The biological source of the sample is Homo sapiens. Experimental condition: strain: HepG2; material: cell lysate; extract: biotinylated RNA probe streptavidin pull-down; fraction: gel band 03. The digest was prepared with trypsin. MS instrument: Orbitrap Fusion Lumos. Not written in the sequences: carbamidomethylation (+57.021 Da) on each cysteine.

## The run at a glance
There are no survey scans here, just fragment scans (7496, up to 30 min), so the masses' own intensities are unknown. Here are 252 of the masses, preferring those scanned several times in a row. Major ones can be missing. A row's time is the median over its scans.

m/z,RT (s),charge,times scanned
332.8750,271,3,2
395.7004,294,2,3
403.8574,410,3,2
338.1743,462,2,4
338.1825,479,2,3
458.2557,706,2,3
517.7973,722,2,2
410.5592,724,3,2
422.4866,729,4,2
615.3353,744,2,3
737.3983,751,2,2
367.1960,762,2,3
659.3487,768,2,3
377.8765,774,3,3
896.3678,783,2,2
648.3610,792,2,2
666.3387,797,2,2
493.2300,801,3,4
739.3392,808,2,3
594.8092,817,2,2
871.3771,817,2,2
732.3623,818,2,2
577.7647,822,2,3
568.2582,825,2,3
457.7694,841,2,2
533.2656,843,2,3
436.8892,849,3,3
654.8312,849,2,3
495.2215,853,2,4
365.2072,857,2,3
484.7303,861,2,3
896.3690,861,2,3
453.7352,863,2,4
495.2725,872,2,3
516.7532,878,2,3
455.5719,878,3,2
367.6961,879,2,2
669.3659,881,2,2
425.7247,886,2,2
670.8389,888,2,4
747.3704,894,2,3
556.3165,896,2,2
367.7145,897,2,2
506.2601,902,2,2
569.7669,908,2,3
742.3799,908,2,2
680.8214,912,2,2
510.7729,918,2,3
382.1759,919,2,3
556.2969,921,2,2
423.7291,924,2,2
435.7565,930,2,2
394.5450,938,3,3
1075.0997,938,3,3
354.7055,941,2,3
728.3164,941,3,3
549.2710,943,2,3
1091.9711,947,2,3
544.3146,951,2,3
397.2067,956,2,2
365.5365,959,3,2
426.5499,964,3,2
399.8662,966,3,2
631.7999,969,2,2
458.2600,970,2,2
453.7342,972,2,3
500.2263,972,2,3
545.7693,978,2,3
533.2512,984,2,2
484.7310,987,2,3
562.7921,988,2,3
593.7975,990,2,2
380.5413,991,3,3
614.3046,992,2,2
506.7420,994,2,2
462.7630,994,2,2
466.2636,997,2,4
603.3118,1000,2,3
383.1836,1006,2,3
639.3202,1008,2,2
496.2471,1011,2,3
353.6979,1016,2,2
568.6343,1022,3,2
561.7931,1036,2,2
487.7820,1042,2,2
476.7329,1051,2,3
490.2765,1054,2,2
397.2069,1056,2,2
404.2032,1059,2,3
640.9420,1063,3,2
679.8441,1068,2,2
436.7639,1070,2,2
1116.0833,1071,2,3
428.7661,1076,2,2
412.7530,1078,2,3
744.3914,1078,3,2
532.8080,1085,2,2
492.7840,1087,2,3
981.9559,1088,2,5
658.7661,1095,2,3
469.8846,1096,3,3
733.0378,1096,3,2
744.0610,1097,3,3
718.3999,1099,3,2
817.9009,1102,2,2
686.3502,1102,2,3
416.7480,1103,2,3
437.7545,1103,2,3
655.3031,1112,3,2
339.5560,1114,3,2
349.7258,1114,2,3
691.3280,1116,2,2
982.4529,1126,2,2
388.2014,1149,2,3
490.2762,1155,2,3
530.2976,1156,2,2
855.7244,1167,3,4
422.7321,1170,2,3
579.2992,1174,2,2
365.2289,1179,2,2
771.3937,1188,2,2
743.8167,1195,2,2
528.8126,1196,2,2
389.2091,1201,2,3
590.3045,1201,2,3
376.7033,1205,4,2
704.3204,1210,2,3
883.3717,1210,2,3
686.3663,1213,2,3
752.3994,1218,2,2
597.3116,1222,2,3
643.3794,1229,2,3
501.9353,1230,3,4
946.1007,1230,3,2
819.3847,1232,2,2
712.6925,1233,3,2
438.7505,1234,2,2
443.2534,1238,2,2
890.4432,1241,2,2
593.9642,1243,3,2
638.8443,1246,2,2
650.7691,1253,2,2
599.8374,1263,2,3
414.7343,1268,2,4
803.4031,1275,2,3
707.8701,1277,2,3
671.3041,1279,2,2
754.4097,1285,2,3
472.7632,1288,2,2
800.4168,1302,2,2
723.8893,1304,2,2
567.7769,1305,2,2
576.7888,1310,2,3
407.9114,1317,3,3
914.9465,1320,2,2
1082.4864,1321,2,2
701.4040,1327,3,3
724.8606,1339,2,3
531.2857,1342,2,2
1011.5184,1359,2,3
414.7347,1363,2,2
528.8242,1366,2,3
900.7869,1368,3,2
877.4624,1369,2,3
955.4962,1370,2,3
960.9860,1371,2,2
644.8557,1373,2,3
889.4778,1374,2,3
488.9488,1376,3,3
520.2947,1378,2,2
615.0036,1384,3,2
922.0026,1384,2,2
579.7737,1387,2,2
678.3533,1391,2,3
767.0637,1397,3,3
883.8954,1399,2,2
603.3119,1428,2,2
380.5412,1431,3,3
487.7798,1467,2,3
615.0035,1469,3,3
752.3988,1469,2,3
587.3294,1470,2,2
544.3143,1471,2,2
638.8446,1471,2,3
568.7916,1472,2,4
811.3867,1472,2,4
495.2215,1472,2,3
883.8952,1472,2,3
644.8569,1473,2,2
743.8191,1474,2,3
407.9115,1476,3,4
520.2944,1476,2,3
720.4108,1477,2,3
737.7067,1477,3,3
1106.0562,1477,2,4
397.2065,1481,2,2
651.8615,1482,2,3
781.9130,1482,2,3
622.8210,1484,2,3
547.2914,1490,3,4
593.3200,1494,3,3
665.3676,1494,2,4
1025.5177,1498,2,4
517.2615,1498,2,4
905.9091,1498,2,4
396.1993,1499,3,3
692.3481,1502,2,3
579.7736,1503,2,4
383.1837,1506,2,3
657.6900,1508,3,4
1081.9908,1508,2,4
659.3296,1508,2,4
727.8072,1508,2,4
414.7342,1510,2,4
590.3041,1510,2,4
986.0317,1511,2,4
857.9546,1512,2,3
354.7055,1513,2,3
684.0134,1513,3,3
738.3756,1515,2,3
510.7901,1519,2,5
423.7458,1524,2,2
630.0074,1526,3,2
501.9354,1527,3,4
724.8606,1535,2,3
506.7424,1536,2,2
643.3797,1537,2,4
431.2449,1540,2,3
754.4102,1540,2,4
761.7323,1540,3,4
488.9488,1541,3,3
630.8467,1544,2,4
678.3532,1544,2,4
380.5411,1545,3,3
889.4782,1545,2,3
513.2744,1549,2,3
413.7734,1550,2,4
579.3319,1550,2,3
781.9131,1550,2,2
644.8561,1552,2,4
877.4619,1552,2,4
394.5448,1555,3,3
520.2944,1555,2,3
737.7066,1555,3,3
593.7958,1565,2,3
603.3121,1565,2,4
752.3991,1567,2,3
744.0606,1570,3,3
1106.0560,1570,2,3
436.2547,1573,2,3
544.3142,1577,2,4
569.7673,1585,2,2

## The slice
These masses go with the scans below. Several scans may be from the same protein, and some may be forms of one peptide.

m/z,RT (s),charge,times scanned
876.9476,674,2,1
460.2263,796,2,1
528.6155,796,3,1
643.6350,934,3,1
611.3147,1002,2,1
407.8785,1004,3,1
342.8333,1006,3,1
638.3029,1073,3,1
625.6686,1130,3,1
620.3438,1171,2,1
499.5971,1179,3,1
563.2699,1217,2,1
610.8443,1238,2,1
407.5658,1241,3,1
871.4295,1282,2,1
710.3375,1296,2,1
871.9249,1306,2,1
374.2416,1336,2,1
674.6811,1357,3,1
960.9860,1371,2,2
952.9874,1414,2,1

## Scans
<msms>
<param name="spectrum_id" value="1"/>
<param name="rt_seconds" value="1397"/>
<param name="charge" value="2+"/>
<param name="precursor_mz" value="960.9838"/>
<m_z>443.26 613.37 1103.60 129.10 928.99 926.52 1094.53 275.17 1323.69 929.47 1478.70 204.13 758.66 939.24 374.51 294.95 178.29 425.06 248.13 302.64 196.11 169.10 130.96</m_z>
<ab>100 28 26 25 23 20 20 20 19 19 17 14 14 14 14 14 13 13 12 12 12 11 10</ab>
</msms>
Proposed peptide: SKAECEILM(ox)MVGLPAAGK
Confidence in the match: 50%
Could also be: SKAECEILMM(ox)VGLPAAGK 40%
The fragments leave the site open.
From: Heterogeneous nuclear ribonucleoprotein U-like protein 1 (HNRNPUL1, Q9BUJ2)
What each peak is under the best match:
m/z 204.13: y2
m/z 275.17: y3
m/z 443.26: y5
m/z 613.37: y7
m/z 1103.60: y11
m/z 1478.70: b13
m/z 129.10: y1-H2O
m/z 926.52: y10-CH4SO
m/z 928.99: prec-CH4SO 2+
m/z 169.10: internal PA

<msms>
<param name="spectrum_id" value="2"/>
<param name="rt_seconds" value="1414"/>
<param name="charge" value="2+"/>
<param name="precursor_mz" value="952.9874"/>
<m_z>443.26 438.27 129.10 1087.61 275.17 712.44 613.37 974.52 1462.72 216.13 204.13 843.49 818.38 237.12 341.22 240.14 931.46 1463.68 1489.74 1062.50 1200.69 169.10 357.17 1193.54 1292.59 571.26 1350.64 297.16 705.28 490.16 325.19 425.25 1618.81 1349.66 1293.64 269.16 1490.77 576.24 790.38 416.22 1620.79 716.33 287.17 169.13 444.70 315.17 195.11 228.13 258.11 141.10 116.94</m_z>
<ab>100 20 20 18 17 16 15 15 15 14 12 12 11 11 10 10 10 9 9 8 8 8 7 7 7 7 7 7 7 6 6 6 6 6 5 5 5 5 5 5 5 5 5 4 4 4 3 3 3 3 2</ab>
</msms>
Proposed peptide: SKAECEILMMVGLPAAGK
Confidence in the match: 99%
From: Heterogeneous nuclear ribonucleoprotein U-like protein 1 (HNRNPUL1, Q9BUJ2)
What each peak is:
m/z 204.13: y2
m/z 275.17: y3
m/z 443.26: y5
m/z 613.37: y7
m/z 712.44: y8
m/z 843.49: y9
m/z 974.52: y10
m/z 1087.61: y11
m/z 1200.69: y12
m/z 1489.74: y14
m/z 1618.81: y15
m/z 216.13: b2
m/z 287.17: b3
m/z 416.22: b4
m/z 705.28: b6
m/z 818.38: b7
m/z 931.46: b8
m/z 1062.50: b9
m/z 1193.54: b10
m/z 1462.72: b13
m/z 129.10: y1-H2O
m/z 269.16: b3-H2O
m/z 790.38: a7
m/z 141.10: internal PA-CO
m/z 169.10: internal PA
m/z 240.14: internal PAA
m/z 297.16: internal PAAG
m/z 490.16: internal AECE

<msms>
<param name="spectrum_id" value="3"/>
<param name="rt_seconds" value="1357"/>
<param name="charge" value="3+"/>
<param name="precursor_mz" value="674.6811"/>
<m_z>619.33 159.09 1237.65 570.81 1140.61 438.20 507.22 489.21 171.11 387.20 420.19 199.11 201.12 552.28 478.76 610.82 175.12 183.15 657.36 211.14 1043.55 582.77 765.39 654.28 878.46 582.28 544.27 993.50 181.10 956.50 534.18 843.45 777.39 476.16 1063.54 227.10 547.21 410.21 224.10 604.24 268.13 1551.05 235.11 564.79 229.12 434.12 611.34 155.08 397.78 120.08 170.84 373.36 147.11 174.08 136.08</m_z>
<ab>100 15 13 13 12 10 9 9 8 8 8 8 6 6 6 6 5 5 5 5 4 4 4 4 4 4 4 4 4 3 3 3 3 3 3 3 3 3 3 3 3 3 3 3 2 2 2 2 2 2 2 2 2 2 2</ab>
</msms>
Proposed peptide: (pyro)-QGAPTSFLPPEASQLKPDR
Confidence in the match: 90%
From: Heterogeneous nuclear ribonucleoprotein U-like protein 1 (HNRNPUL1, Q9BUJ2)
What each peak is:
m/z 175.12: y1
m/z 387.20: y3
m/z 1043.55: y9
m/z 1140.61: y10
m/z 570.81: y10 2+
m/z 1237.65: y11
m/z 619.33: y11 2+
m/z 438.20: b5
m/z 610.82: y11-NH3 2+
m/z 420.19: b5-H2O
m/z 507.22: b6-H2O
m/z 410.21: a5
m/z 171.11: internal PT-CO
m/z 181.10: internal PT-H2O
m/z 183.15: internal LP-CO
m/z 199.11: internal PT
m/z 211.14: internal LP
m/z 235.11: internal SF
m/z 120.08: imm F

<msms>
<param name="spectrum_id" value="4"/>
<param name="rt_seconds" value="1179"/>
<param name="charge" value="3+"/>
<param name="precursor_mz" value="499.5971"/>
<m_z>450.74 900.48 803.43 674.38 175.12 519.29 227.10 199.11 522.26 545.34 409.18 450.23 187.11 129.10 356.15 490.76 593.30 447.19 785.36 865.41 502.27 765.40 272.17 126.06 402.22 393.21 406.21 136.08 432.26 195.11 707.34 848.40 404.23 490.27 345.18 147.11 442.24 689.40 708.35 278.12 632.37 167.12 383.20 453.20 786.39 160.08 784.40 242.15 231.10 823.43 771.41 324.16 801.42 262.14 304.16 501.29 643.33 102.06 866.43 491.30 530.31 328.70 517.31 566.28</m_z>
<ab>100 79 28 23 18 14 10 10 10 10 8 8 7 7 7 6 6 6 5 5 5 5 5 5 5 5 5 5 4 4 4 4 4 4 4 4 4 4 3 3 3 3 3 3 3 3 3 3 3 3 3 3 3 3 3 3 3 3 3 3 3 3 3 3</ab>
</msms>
Proposed peptide: KYNILGTNAIM(ox)DK
Confidence in the match: 99%
From: Heterogeneous nuclear ribonucleoprotein U-like protein 1 (HNRNPUL1, Q9BUJ2)
What each peak is:
m/z 147.11: y1
m/z 262.14: y2
m/z 409.18: y3
m/z 522.26: y4
m/z 593.30: y5
m/z 707.34: y6
m/z 865.41: y8
m/z 406.21: b3
m/z 519.29: b4
m/z 632.37: b5
m/z 689.40: b6
m/z 129.10: y1-H2O
m/z 345.18: y3-CH4SO
m/z 848.40: y8-NH3
m/z 501.29: b4-H2O
m/z 502.27: b4-NH3
m/z 491.30: a4
m/z 136.08: imm Y

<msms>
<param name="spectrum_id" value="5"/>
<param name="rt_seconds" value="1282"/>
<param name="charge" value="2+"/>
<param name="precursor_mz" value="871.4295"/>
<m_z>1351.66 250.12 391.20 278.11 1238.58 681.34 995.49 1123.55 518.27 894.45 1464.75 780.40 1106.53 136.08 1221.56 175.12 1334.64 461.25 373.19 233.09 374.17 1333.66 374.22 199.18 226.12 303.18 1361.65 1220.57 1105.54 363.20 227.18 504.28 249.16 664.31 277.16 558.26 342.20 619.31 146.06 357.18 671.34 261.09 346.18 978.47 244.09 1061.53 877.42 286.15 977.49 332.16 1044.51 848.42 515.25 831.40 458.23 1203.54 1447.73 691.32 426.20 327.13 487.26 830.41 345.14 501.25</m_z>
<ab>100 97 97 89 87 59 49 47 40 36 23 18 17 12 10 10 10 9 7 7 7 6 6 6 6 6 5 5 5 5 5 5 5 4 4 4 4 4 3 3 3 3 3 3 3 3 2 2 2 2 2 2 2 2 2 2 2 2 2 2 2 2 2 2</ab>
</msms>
Proposed peptide: NYILDQTNVYGSAQR
Confidence in the match: 99%
From: Heterogeneous nuclear ribonucleoprotein U-like protein 1 (HNRNPUL1, Q9BUJ2)
What each peak is:
m/z 175.12: y1
m/z 303.18: y2
m/z 374.22: y3
m/z 461.25: y4
m/z 518.27: y5
m/z 681.34: y6
m/z 780.40: y7
m/z 894.45: y8
m/z 995.49: y9
m/z 1123.55: y10
m/z 1238.58: y11
m/z 1351.66: y12
m/z 1464.75: y13
m/z 278.11: b2
m/z 391.20: b3
m/z 504.28: b4
m/z 619.31: b5
m/z 848.42: b7
m/z 1061.53: b9
m/z 286.15: y2-NH3
m/z 501.25: y5-NH3
m/z 664.31: y6-NH3
m/z 877.42: y8-NH3
m/z 977.49: y9-H2O
m/z 978.47: y9-NH3
m/z 1105.54: y10-H2O
m/z 1106.53: y10-NH3
m/z 1220.57: y11-H2O
m/z 1221.56: y11-NH3
m/z 1333.66: y12-H2O
m/z 1334.64: y12-NH3
m/z 1447.73: y13-NH3
m/z 261.09: b2-NH3
m/z 373.19: b3-H2O
m/z 374.17: b3-NH3
m/z 487.26: b4-NH3
m/z 830.41: b7-H2O
m/z 831.40: b7-NH3
m/z 1044.51: b9-NH3
m/z 250.12: a2
m/z 363.20: a3
m/z 199.18: internal IL-CO
m/z 227.18: internal IL
m/z 244.09: internal DQ
m/z 249.16: internal YI-CO
m/z 277.16: internal YI
m/z 327.13: internal DQT-H2O
m/z 342.20: internal ILD
m/z 345.14: internal DQT
m/z 357.18: internal LDQ
m/z 458.23: internal LDQT
m/z 136.08: imm Y

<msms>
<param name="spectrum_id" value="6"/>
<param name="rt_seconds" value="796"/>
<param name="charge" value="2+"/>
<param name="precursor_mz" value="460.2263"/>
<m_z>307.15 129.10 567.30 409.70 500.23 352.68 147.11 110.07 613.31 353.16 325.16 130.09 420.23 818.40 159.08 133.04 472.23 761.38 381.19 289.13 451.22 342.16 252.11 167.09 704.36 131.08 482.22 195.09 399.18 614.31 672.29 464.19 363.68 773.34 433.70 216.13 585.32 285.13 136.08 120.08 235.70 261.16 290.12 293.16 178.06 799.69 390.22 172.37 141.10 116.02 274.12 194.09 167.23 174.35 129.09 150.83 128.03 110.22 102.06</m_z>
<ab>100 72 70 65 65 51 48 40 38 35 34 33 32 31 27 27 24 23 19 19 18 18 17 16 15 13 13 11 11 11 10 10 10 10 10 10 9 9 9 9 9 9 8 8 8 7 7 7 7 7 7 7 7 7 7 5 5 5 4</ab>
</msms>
Proposed peptide: TGGHFICK
Confidence in the match: 99%
From: Cap-specific mRNA (nucleoside-2'-O-)-methyltransferase 1 (CMTR1, Q8N1G2)
What each peak is:
m/z 147.11: y1
m/z 307.15: y2
m/z 420.23: y3
m/z 567.30: y4
m/z 704.36: y5
m/z 352.68: y5 2+
m/z 761.38: y6
m/z 381.19: y6 2+
m/z 818.40: y7
m/z 409.70: y7 2+
m/z 159.08: b2
m/z 353.16: b4
m/z 500.23: b5
m/z 613.31: b6
m/z 773.34: b7
m/z 129.10: y1-H2O
m/z 130.09: y1-NH3
m/z 289.13: y2-H2O
m/z 290.12: y2-NH3
m/z 482.22: b5-H2O
m/z 131.08: a2
m/z 325.16: a4
m/z 472.23: a5
m/z 585.32: a6
m/z 451.22: prec-H2O 2+
m/z 167.09: internal GH-CO
m/z 195.09: internal GH
m/z 252.11: internal GGH
m/z 261.16: internal FI
m/z 274.12: internal IC
m/z 285.13: internal HF
m/z 342.16: internal GHF
m/z 399.18: internal GGHF
m/z 110.07: imm H
m/z 120.08: imm F
m/z 133.04: imm C(cam)

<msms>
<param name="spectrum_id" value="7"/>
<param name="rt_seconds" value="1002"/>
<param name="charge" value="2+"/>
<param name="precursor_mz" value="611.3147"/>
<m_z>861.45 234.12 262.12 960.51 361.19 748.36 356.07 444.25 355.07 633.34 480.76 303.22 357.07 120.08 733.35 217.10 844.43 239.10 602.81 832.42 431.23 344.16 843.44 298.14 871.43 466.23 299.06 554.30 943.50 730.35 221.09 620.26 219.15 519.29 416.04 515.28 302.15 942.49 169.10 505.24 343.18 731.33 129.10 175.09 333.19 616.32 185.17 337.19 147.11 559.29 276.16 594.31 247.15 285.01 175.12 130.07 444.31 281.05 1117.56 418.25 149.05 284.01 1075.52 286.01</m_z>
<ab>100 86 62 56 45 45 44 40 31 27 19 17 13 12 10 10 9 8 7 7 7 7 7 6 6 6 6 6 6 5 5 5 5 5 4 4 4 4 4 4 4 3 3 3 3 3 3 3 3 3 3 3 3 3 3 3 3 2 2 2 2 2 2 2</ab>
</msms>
Proposed peptide: NFVLDNTDRK
Confidence in the match: 99%
From: Cap-specific mRNA (nucleoside-2'-O-)-methyltransferase 1 (CMTR1, Q8N1G2)
What each peak is:
m/z 147.11: y1
m/z 303.22: y2
m/z 418.25: y3
m/z 519.29: y4
m/z 633.34: y5
m/z 748.36: y6
m/z 861.45: y7
m/z 431.23: y7 2+
m/z 960.51: y8
m/z 480.76: y8 2+
m/z 554.30: y9 2+
m/z 262.12: b2
m/z 361.19: b3
m/z 1075.52: b9
m/z 129.10: y1-H2O
m/z 730.35: y6-H2O
m/z 731.33: y6-NH3
m/z 843.44: y7-H2O
m/z 844.43: y7-NH3
m/z 943.50: y8-NH3
m/z 343.18: b3-H2O
m/z 344.16: b3-NH3
m/z 234.12: a2
m/z 333.19: a3
m/z 602.81: prec-NH3 2+
m/z 219.15: internal FV-CO
m/z 247.15: internal FV
m/z 120.08: imm F

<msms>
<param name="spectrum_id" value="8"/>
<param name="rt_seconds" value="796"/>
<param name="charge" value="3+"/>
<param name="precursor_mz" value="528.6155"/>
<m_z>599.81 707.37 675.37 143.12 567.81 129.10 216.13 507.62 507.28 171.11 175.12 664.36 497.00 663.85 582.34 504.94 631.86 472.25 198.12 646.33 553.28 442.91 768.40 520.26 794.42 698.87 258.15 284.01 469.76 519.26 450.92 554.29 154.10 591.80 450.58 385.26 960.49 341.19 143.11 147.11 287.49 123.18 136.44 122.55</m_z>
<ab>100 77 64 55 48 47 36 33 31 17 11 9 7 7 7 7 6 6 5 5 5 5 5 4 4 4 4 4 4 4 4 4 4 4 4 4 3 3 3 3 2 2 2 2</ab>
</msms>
Proposed peptide: AVSKPSRPDM(ox)NPIR
Confidence in the match: 90%
From: Cap-specific mRNA (nucleoside-2'-O-)-methyltransferase 1 (CMTR1, Q8N1G2)
What each peak is:
m/z 175.12: y1
m/z 385.26: y3
m/z 646.33: y5
m/z 599.81: y10 2+
m/z 663.85: y11 2+
m/z 442.91: y11 3+
m/z 707.37: y12 2+
m/z 504.94: y13 3+
m/z 171.11: b2
m/z 258.15: b3
m/z 469.76: b9 2+
m/z 582.34: y5-CH4SO
m/z 794.42: y7-CH4SO
m/z 567.81: y10-CH4SO 2+
m/z 631.86: y11-CH4SO 2+
m/z 675.37: y12-CH4SO 2+
m/z 143.12: a2
m/z 507.28: prec-CH4SO 3+
m/z 198.12: internal SK-H2O
m/z 216.13: internal SK
m/z 553.28: internal PSRPD
m/z 507.62: prec-CH4SO 3+ 13C
m/z 664.36: y11 2+ 13C

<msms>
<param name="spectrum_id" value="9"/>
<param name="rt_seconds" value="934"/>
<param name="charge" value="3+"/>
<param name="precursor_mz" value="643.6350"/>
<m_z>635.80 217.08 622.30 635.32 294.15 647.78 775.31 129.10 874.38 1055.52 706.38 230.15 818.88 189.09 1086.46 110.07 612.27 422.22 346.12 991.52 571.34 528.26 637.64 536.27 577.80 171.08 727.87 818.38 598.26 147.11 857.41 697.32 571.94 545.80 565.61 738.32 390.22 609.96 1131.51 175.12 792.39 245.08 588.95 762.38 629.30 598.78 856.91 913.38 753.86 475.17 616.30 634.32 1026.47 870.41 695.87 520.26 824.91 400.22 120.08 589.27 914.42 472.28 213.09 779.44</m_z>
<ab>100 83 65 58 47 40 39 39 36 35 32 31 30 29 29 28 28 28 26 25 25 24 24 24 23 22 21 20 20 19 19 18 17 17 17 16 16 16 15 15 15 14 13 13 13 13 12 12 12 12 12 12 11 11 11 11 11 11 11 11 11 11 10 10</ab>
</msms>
Proposed peptide: TDEEGKDVPDHAVLEM(ox)K
Confidence in the match: 99%
From: Heterogeneous nuclear ribonucleoprotein U-like protein 1 (HNRNPUL1, Q9BUJ2)
What each peak is:
m/z 147.11: y1
m/z 294.15: y2
m/z 536.27: y4
m/z 706.38: y6
m/z 422.22: y7 2+
m/z 1055.52: y9
m/z 528.26: y9 2+
m/z 577.80: y10 2+
m/z 635.32: y11 2+
m/z 727.87: y13 2+
m/z 792.39: y14 2+
m/z 856.91: y15 2+
m/z 914.42: y16 2+
m/z 609.96: y16 3+
m/z 217.08: b2
m/z 346.12: b3
m/z 475.17: b4
m/z 775.31: b7
m/z 874.38: b8
m/z 1086.46: b10
m/z 612.27: b11 2+
m/z 647.78: b12 2+
m/z 697.32: b13 2+
m/z 753.86: b14 2+
m/z 818.38: b15 2+
m/z 129.10: y1-H2O
m/z 230.15: y2-CH4SO
m/z 472.28: y4-CH4SO
m/z 571.34: y5-CH4SO
m/z 779.44: y7-CH4SO
m/z 390.22: y7-CH4SO 2+
m/z 991.52: y9-CH4SO
m/z 545.80: y10-CH4SO 2+
m/z 695.87: y13-CH4SO 2+
m/z 824.91: y15-CH4SO 2+
m/z 189.09: a2
m/z 637.64: prec-H2O 3+
m/z 213.09: internal PD
m/z 245.08: internal DE
m/z 400.22: internal GKDV
m/z 110.07: imm H
m/z 818.88: b15 2+ 13C
m/z 857.41: y15 2+ 13C
Apparently also in the isolation window: RSTSSFSCLSR (2+), giving y1 175.12, y5 622.30, b8 913.38, b9 1026.47, y10 1131.51

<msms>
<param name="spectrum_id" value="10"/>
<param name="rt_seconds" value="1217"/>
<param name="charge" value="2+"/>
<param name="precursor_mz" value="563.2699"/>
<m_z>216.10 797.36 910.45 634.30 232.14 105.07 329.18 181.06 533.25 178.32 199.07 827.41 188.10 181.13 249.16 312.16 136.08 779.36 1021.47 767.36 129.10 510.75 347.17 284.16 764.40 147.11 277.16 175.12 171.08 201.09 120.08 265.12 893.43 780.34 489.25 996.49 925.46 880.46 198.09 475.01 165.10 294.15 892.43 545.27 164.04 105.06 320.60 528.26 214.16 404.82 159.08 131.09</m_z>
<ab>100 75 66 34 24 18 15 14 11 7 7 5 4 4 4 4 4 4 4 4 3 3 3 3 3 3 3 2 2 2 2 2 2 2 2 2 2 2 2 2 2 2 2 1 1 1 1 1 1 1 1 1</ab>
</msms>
Proposed peptide: SQIYTWDGR
Confidence in the match: 99%
From: Cap-specific mRNA (nucleoside-2'-O-)-methyltransferase 1 (CMTR1, Q8N1G2)
What each peak is:
m/z 175.12: y1
m/z 232.14: y2
m/z 347.17: y3
m/z 533.25: y4
m/z 634.30: y5
m/z 797.36: y6
m/z 910.45: y7
m/z 216.10: b2
m/z 329.18: b3
m/z 780.34: y6-NH3
m/z 892.43: y7-H2O
m/z 893.43: y7-NH3
m/z 1021.47: y8-NH3
m/z 510.75: y8-H2O 2+
m/z 198.09: b2-H2O
m/z 199.07: b2-NH3
m/z 312.16: b3-NH3
m/z 188.10: a2
m/z 249.16: internal IY-CO
m/z 265.12: internal YT
m/z 277.16: internal IY
m/z 136.08: imm Y

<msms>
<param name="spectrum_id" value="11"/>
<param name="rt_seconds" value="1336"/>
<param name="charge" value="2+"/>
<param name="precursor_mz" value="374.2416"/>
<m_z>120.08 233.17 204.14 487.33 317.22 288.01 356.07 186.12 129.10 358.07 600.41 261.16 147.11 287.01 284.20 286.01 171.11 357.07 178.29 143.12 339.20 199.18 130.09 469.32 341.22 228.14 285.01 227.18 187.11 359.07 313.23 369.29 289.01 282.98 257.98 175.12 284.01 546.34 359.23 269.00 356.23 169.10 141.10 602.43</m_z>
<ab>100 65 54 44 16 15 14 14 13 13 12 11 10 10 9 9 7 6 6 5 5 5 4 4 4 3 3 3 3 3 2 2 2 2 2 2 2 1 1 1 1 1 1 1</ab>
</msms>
Proposed peptide: FLIGLGK
Confidence in the match: 80%
Could also be: none of these 20%
From: Cap-specific mRNA (nucleoside-2'-O-)-methyltransferase 1 (CMTR1, Q8N1G2), if the peptide is right
What each peak is:
m/z 147.11: y1
m/z 204.14: y2
m/z 317.22: y3
m/z 487.33: y5
m/z 600.41: y6
m/z 261.16: b2
m/z 129.10: y1-H2O
m/z 130.09: y1-NH3
m/z 186.12: y2-H2O
m/z 187.11: y2-NH3
m/z 356.23: b3-H2O
m/z 233.17: a2
m/z 143.12: internal IG-CO
m/z 171.11: internal IG
m/z 199.18: internal LI-CO
m/z 227.18: internal LI
m/z 228.14: internal GLG
m/z 284.20: internal LIG
m/z 341.22: internal IGLG
m/z 120.08: imm F

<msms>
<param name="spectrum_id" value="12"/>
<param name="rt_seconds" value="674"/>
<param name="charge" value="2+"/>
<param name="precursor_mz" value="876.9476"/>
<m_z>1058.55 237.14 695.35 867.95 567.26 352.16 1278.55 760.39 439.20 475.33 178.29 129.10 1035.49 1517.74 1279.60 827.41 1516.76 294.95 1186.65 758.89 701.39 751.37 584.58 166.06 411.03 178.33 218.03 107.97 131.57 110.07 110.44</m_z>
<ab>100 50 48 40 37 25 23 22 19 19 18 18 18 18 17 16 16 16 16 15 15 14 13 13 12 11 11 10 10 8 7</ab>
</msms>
Proposed peptide: VHDSQKPQDQDKLSK
Confidence in the match: 99%
From: Cap-specific mRNA (nucleoside-2'-O-)-methyltransferase 1 (CMTR1, Q8N1G2)
What each peak is:
m/z 475.33: y4
m/z 1058.55: y9
m/z 1186.65: y10
m/z 1516.76: y13
m/z 758.89: y13 2+
m/z 827.41: y14 2+
m/z 237.14: b2
m/z 352.16: b3
m/z 439.20: b4
m/z 567.26: b5
m/z 695.35: b6
m/z 1035.49: b9
m/z 760.39: b13 2+
m/z 129.10: y1-H2O
m/z 701.39: y6-NH3
m/z 751.37: b13-H2O 2+
m/z 867.95: prec-H2O 2+
m/z 110.07: imm H

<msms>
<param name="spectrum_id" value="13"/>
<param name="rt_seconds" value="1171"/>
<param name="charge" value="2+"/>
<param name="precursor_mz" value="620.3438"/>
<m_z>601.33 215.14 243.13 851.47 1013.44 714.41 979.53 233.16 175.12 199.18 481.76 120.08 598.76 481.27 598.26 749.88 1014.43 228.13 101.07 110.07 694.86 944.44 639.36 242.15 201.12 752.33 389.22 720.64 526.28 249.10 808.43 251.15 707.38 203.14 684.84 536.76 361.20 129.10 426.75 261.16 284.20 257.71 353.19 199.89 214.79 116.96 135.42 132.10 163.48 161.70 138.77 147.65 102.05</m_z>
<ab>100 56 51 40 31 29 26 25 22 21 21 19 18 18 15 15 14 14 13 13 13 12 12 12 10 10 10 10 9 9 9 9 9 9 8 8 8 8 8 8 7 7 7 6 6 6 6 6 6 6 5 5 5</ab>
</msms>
Proposed peptide: FIQHLPLSER
Confidence in the match: 99%
From: Heterogeneous nuclear ribonucleoprotein U-like protein 1 (HNRNPUL1, Q9BUJ2)
What each peak is:
m/z 175.12: y1
m/z 601.33: y5
m/z 714.41: y6
m/z 851.47: y7
m/z 979.53: y8
m/z 261.16: b2
m/z 389.22: b3
m/z 526.28: b4
m/z 639.36: b5
m/z 481.27: y8-H2O 2+
m/z 481.76: y8-NH3 2+
m/z 233.16: a2
m/z 201.12: internal LS
m/z 242.15: internal IQ
m/z 251.15: internal HL
m/z 101.07: imm Q
m/z 102.05: imm E
m/z 110.07: imm H
m/z 120.08: imm F

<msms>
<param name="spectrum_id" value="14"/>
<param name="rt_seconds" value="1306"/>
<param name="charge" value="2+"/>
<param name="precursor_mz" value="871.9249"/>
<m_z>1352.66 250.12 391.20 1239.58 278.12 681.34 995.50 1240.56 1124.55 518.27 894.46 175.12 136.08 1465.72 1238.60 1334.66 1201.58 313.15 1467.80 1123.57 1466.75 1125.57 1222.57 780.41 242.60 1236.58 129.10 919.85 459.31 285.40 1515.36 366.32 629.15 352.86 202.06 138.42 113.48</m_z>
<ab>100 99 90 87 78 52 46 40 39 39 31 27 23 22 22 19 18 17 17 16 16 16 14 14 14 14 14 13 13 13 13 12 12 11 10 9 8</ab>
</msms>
Compared with scan 5, the neutral mass is about 0.99 Da heavier. Shared peaks include scan 5's b2, b3, y1, y5, y6, y7, y8 and y9. Shifted by that mass: scan 5's y10 to 1124.55, y11 to 1239.58, y12 to 1352.66, y13 to 1465.72.
Proposed peptide: NYILDQ(deam)TNVYGSAQR
Confidence in the match: 99%
From: Heterogeneous nuclear ribonucleoprotein U-like protein 1 (HNRNPUL1, Q9BUJ2)
What each peak is:
m/z 175.12: y1
m/z 518.27: y5
m/z 681.34: y6
m/z 780.41: y7
m/z 894.46: y8
m/z 995.50: y9
m/z 1124.55: y10
m/z 1239.58: y11
m/z 1352.66: y12
m/z 1465.72: y13
m/z 278.12: b2
m/z 391.20: b3
m/z 1334.66: y12-H2O
m/z 250.12: a2
m/z 136.08: imm Y

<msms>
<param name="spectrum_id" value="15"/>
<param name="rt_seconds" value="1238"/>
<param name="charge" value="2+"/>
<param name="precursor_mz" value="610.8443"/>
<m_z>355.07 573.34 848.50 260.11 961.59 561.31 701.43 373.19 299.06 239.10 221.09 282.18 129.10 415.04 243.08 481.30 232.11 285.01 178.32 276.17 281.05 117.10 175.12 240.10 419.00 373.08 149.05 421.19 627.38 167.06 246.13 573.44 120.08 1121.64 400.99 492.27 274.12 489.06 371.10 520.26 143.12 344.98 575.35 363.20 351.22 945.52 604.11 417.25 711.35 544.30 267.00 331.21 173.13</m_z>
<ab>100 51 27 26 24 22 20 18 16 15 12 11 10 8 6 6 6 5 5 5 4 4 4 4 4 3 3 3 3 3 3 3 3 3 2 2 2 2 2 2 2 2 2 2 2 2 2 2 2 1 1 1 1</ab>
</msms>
Proposed peptide: VCLFKPITSR
Confidence in the match: 99%
From: Cap-specific mRNA (nucleoside-2'-O-)-methyltransferase 1 (CMTR1, Q8N1G2)
What each peak is:
m/z 175.12: y1
m/z 363.20: y3
m/z 573.34: y5
m/z 701.43: y6
m/z 351.22: y6 2+
m/z 848.50: y7
m/z 961.59: y8
m/z 481.30: y8 2+
m/z 561.31: y9 2+
m/z 260.11: b2
m/z 373.19: b3
m/z 520.26: b4
m/z 232.11: a2
m/z 492.27: a4
m/z 246.13: internal CL-CO
m/z 274.12: internal CL
m/z 276.17: internal FK
m/z 421.19: internal CLF
m/z 120.08: imm F

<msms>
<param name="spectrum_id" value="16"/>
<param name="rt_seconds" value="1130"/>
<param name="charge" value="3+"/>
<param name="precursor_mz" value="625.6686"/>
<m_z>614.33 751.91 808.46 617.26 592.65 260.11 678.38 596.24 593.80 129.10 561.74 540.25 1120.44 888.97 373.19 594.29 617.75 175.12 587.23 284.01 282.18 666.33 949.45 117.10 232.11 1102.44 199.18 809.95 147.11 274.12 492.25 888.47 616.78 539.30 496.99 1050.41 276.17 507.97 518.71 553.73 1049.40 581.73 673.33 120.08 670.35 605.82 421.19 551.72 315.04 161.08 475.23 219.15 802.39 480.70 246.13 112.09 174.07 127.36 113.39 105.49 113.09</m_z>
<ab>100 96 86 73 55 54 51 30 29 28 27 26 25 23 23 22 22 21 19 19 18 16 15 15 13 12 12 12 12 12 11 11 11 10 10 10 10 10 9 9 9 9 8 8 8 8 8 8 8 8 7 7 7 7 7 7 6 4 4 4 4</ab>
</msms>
Against scan 15, this peptide measures about 654.31 Da heavier. The peaks in common include scan 15's b2, b3 and y1. Shifted by that mass, divided by the ion's charge: that scan's y6 2+ to 678.38 (y12 2+ here), y8 2+ to 808.46 (y14 2+ here), y9 2+ to 888.47 (y15 2+ here).
Proposed peptide: VCLFKPITSRPANSER
Confidence in the match: 90%
From: Cap-specific mRNA (nucleoside-2'-O-)-methyltransferase 1 (CMTR1, Q8N1G2)
What each peak is:
m/z 175.12: y1
m/z 673.33: y6
m/z 614.33: y11 2+
m/z 678.38: y12 2+
m/z 751.91: y13 2+
m/z 808.46: y14 2+
m/z 539.30: y14 3+
m/z 888.47: y15 2+
m/z 592.65: y15 3+
m/z 260.11: b2
m/z 373.19: b3
m/z 605.82: y11-NH3 2+
m/z 232.11: a2
m/z 421.19: internal CLF
m/z 112.09: imm R-NH3
m/z 120.08: imm F
m/z 888.97: y15 2+ 13C

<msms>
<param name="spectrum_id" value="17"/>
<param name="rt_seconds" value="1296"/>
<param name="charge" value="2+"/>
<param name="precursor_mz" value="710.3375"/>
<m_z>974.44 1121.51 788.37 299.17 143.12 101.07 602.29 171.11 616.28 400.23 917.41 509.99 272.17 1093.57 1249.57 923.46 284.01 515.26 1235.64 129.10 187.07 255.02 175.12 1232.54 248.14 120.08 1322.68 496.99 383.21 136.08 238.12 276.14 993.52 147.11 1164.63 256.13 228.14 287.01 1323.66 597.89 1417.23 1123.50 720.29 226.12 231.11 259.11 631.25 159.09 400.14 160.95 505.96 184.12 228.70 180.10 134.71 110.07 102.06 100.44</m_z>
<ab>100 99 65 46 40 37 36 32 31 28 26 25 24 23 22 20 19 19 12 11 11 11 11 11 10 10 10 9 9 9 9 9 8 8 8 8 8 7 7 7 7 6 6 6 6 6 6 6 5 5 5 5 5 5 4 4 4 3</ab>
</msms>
Proposed peptide: AVQFGEWSDQPR
Confidence in the match: 99%
From: Lysine-specific demethylase 9 (RSBN1, Q5VWQ0)
What each peak is:
m/z 175.12: y1
m/z 272.17: y2
m/z 400.23: y3
m/z 515.26: y4
m/z 602.29: y5
m/z 788.37: y6
m/z 917.41: y7
m/z 974.44: y8
m/z 1121.51: y9
m/z 1249.57: y10
m/z 171.11: b2
m/z 299.17: b3
m/z 383.21: y3-NH3
m/z 1232.54: y10-NH3
m/z 616.28: y10-H2O 2+
m/z 143.12: a2
m/z 187.07: internal GE
m/z 226.12: internal QP
m/z 228.14: internal VQ
m/z 248.14: internal QF-CO
m/z 276.14: internal QF
m/z 101.07: imm Q
m/z 102.06: imm E
m/z 120.08: imm F
m/z 159.09: imm W

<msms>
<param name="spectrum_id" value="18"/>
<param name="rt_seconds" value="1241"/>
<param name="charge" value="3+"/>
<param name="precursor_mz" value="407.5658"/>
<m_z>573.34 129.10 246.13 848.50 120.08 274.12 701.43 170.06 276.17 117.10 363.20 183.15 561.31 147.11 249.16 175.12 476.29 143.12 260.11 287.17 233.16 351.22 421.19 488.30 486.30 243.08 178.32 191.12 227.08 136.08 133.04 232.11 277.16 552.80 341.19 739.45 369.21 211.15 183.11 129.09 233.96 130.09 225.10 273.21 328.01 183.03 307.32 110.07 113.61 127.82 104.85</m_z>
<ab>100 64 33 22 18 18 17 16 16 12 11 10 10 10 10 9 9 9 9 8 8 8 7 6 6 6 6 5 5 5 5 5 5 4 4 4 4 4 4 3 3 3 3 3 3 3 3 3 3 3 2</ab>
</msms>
Same neutral mass as scan 15, at another charge and at about the same time. The peaks in common include scan 15's b2, y1, y3, y5, y6, y6 2+, y7 and y9 2+.
Proposed peptide: VCLFKPITSR
Confidence in the match: 99%
From: Cap-specific mRNA (nucleoside-2'-O-)-methyltransferase 1 (CMTR1, Q8N1G2)
What each peak is:
m/z 175.12: y1
m/z 363.20: y3
m/z 476.29: y4
m/z 573.34: y5
m/z 287.17: y5 2+
m/z 701.43: y6
m/z 351.22: y6 2+
m/z 848.50: y7
m/z 561.31: y9 2+
m/z 260.11: b2
m/z 552.80: y9-NH3 2+
m/z 232.11: a2
m/z 246.13: internal CL-CO
m/z 274.12: internal CL
m/z 276.17: internal FK
m/z 421.19: internal CLF
m/z 120.08: imm F
m/z 133.04: imm C(cam)

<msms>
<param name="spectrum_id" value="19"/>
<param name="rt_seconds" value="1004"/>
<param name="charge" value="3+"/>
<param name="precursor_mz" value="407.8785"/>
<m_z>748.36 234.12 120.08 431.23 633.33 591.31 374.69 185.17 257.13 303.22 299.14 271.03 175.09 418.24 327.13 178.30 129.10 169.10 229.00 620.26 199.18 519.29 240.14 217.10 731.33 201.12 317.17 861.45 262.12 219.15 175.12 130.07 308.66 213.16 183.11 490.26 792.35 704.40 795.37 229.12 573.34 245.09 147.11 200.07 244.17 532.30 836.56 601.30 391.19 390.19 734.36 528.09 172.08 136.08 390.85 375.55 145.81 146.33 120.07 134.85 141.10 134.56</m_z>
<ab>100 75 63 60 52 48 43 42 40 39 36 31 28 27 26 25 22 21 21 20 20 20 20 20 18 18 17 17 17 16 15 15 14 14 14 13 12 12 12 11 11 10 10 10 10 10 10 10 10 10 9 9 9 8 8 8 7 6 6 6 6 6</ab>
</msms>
Same neutral mass as scan 7, at another charge and at about the same time. Shared peaks include that scan's y1, y2, y3, y4, y5, y6, y7 and y7 2+.
Proposed peptide: NFVLDNTDRK
Confidence in the match: 99%
From: Cap-specific mRNA (nucleoside-2'-O-)-methyltransferase 1 (CMTR1, Q8N1G2)
What each peak is:
m/z 147.11: y1
m/z 303.22: y2
m/z 418.24: y3
m/z 519.29: y4
m/z 633.33: y5
m/z 317.17: y5 2+
m/z 748.36: y6
m/z 374.69: y6 2+
m/z 861.45: y7
m/z 431.23: y7 2+
m/z 262.12: b2
m/z 129.10: y1-H2O
m/z 308.66: y5-NH3 2+
m/z 731.33: y6-NH3
m/z 245.09: b2-NH3
m/z 234.12: a2
m/z 185.17: internal VL-CO
m/z 201.12: internal LD-CO
m/z 213.16: internal VL
m/z 229.12: internal LD
m/z 120.08: imm F

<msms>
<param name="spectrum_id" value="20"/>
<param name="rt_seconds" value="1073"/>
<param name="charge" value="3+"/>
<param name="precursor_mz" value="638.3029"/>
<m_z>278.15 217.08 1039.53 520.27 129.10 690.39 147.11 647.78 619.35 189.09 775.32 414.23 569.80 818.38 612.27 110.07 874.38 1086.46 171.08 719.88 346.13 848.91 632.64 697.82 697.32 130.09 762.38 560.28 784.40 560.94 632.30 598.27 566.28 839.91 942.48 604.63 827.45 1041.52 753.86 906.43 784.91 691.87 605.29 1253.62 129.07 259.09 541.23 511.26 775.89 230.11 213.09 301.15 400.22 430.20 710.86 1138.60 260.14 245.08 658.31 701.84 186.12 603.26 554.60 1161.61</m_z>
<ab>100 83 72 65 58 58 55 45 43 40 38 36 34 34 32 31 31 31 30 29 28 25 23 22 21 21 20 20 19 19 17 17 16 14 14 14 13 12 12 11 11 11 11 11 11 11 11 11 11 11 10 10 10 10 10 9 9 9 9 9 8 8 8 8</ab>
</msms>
Against scan 9, this peptide measures about 16.00 Da lighter. Shared peaks include that scan's b8, b10, b11 2+, b12 2+, b13 2+, b14 2+, b15 2+ and y1. Moved by the same mass, divided by the ion's charge: that scan's y2 to 278.15, y6 to 690.39, y7 2+ to 414.23, y9 to 1039.53, y10 2+ to 569.80.
Proposed peptide: TDEEGKDVPDHAVLEMK
Confidence in the match: 99%
From: Heterogeneous nuclear ribonucleoprotein U-like protein 1 (HNRNPUL1, Q9BUJ2)
What each peak is:
m/z 147.11: y1
m/z 278.15: y2
m/z 619.35: y5
m/z 690.39: y6
m/z 827.45: y7
m/z 414.23: y7 2+
m/z 942.48: y8
m/z 1039.53: y9
m/z 1138.60: y10
m/z 569.80: y10 2+
m/z 1253.62: y11
m/z 719.88: y13 2+
m/z 784.40: y14 2+
m/z 848.91: y15 2+
m/z 566.28: y15 3+
m/z 906.43: y16 2+
m/z 604.63: y16 3+
m/z 217.08: b2
m/z 346.13: b3
m/z 775.32: b7
m/z 874.38: b8
m/z 1086.46: b10
m/z 612.27: b11 2+
m/z 647.78: b12 2+
m/z 697.32: b13 2+
m/z 753.86: b14 2+
m/z 818.38: b15 2+
m/z 129.10: y1-H2O
m/z 130.09: y1-NH3
m/z 260.14: y2-H2O
m/z 511.26: y9-H2O 2+
m/z 775.89: y14-NH3 2+
m/z 839.91: y15-H2O 2+
m/z 603.26: b11-H2O 2+
m/z 189.09: a2
m/z 632.30: prec-H2O 3+
m/z 632.64: prec-NH3 3+
m/z 186.12: internal GK
m/z 213.09: internal PD
m/z 245.08: internal DE
m/z 259.09: internal EE
m/z 301.15: internal GKD
m/z 400.22: internal GKDV
m/z 430.20: internal EGKD
m/z 110.07: imm H
m/z 697.82: b13 2+ 13C

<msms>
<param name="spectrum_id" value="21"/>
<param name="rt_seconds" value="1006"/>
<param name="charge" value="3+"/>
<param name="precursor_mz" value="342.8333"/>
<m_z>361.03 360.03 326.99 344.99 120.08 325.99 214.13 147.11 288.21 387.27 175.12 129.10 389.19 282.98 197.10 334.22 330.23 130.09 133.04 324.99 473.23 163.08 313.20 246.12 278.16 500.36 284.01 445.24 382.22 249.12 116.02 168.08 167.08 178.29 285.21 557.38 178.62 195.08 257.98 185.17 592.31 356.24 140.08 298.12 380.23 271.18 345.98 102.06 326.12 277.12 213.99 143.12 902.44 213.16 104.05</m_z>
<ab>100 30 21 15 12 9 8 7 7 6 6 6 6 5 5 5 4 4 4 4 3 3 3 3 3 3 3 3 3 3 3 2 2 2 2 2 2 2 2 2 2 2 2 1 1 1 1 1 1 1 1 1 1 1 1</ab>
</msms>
Proposed peptide: GRVCFEMK
Confidence in the match: 98%
From: Heterogeneous nuclear ribonucleoprotein U-like protein 1 (HNRNPUL1, Q9BUJ2)
What each peak is:
m/z 147.11: y1
m/z 278.16: y2
m/z 214.13: b2
m/z 313.20: b3
m/z 473.23: b4
m/z 129.10: y1-H2O
m/z 130.09: y1-NH3
m/z 389.19: y3-H2O
m/z 197.10: b2-NH3
m/z 285.21: a3
m/z 445.24: a4
m/z 102.06: imm E
m/z 104.05: imm M
m/z 120.08: imm F
m/z 133.04: imm C(cam)

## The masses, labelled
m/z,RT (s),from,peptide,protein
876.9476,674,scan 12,VHDSQKPQDQDKLSK,CMTR1
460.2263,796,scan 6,TGGHFICK,CMTR1
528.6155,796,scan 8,AVSKPSRPDM(ox)NPIR,CMTR1
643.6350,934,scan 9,TDEEGKDVPDHAVLEM(ox)K,HNRNPUL1
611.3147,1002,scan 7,NFVLDNTDRK,CMTR1
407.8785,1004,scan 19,NFVLDNTDRK,CMTR1
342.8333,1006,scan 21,GRVCFEMK,HNRNPUL1
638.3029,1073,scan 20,TDEEGKDVPDHAVLEMK,HNRNPUL1
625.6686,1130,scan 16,VCLFKPITSRPANSER,CMTR1
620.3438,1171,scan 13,FIQHLPLSER,HNRNPUL1
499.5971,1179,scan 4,KYNILGTNAIM(ox)DK,HNRNPUL1
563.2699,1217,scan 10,SQIYTWDGR,CMTR1
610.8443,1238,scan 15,VCLFKPITSR,CMTR1
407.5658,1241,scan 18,VCLFKPITSR,CMTR1
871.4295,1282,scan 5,NYILDQTNVYGSAQR,HNRNPUL1
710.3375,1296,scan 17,AVQFGEWSDQPR,RSBN1
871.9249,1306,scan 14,NYILDQ(deam)TNVYGSAQR,HNRNPUL1
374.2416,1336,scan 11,FLIGLGK (uncertain),"CMTR1, if the peptide is right"
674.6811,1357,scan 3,(pyro)-QGAPTSFLPPEASQLKPDR,HNRNPUL1
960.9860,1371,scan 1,SKAECEILM(ox)MVGLPAAGK (site uncertain),HNRNPUL1
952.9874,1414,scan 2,SKAECEILMMVGLPAAGK,HNRNPUL1

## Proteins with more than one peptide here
- Scans 1, 2, 3, 4, 5, 9, 13, 14, 20 and 21: 7 peptides of Heterogeneous nuclear ribonucleoprotein U-like protein 1 (HNRNPUL1, Q9BUJ2). These scans cover residues 147-165, 255-262, 399-408, 417-434, 449-461, 501-515 and 546-562 of its 856 residues.
- Scans 6, 7, 8, 10, 12, 15, 16, 18 and 19: 7 peptides of Cap-specific mRNA (nucleoside-2'-O-)-methyltransferase 1 (CMTR1, Q8N1G2). These scans cover residues 347-356, 397-404, 427-442, 609-617, 689-702 and 809-823 of its 835 residues. Scan 11 may belong here too.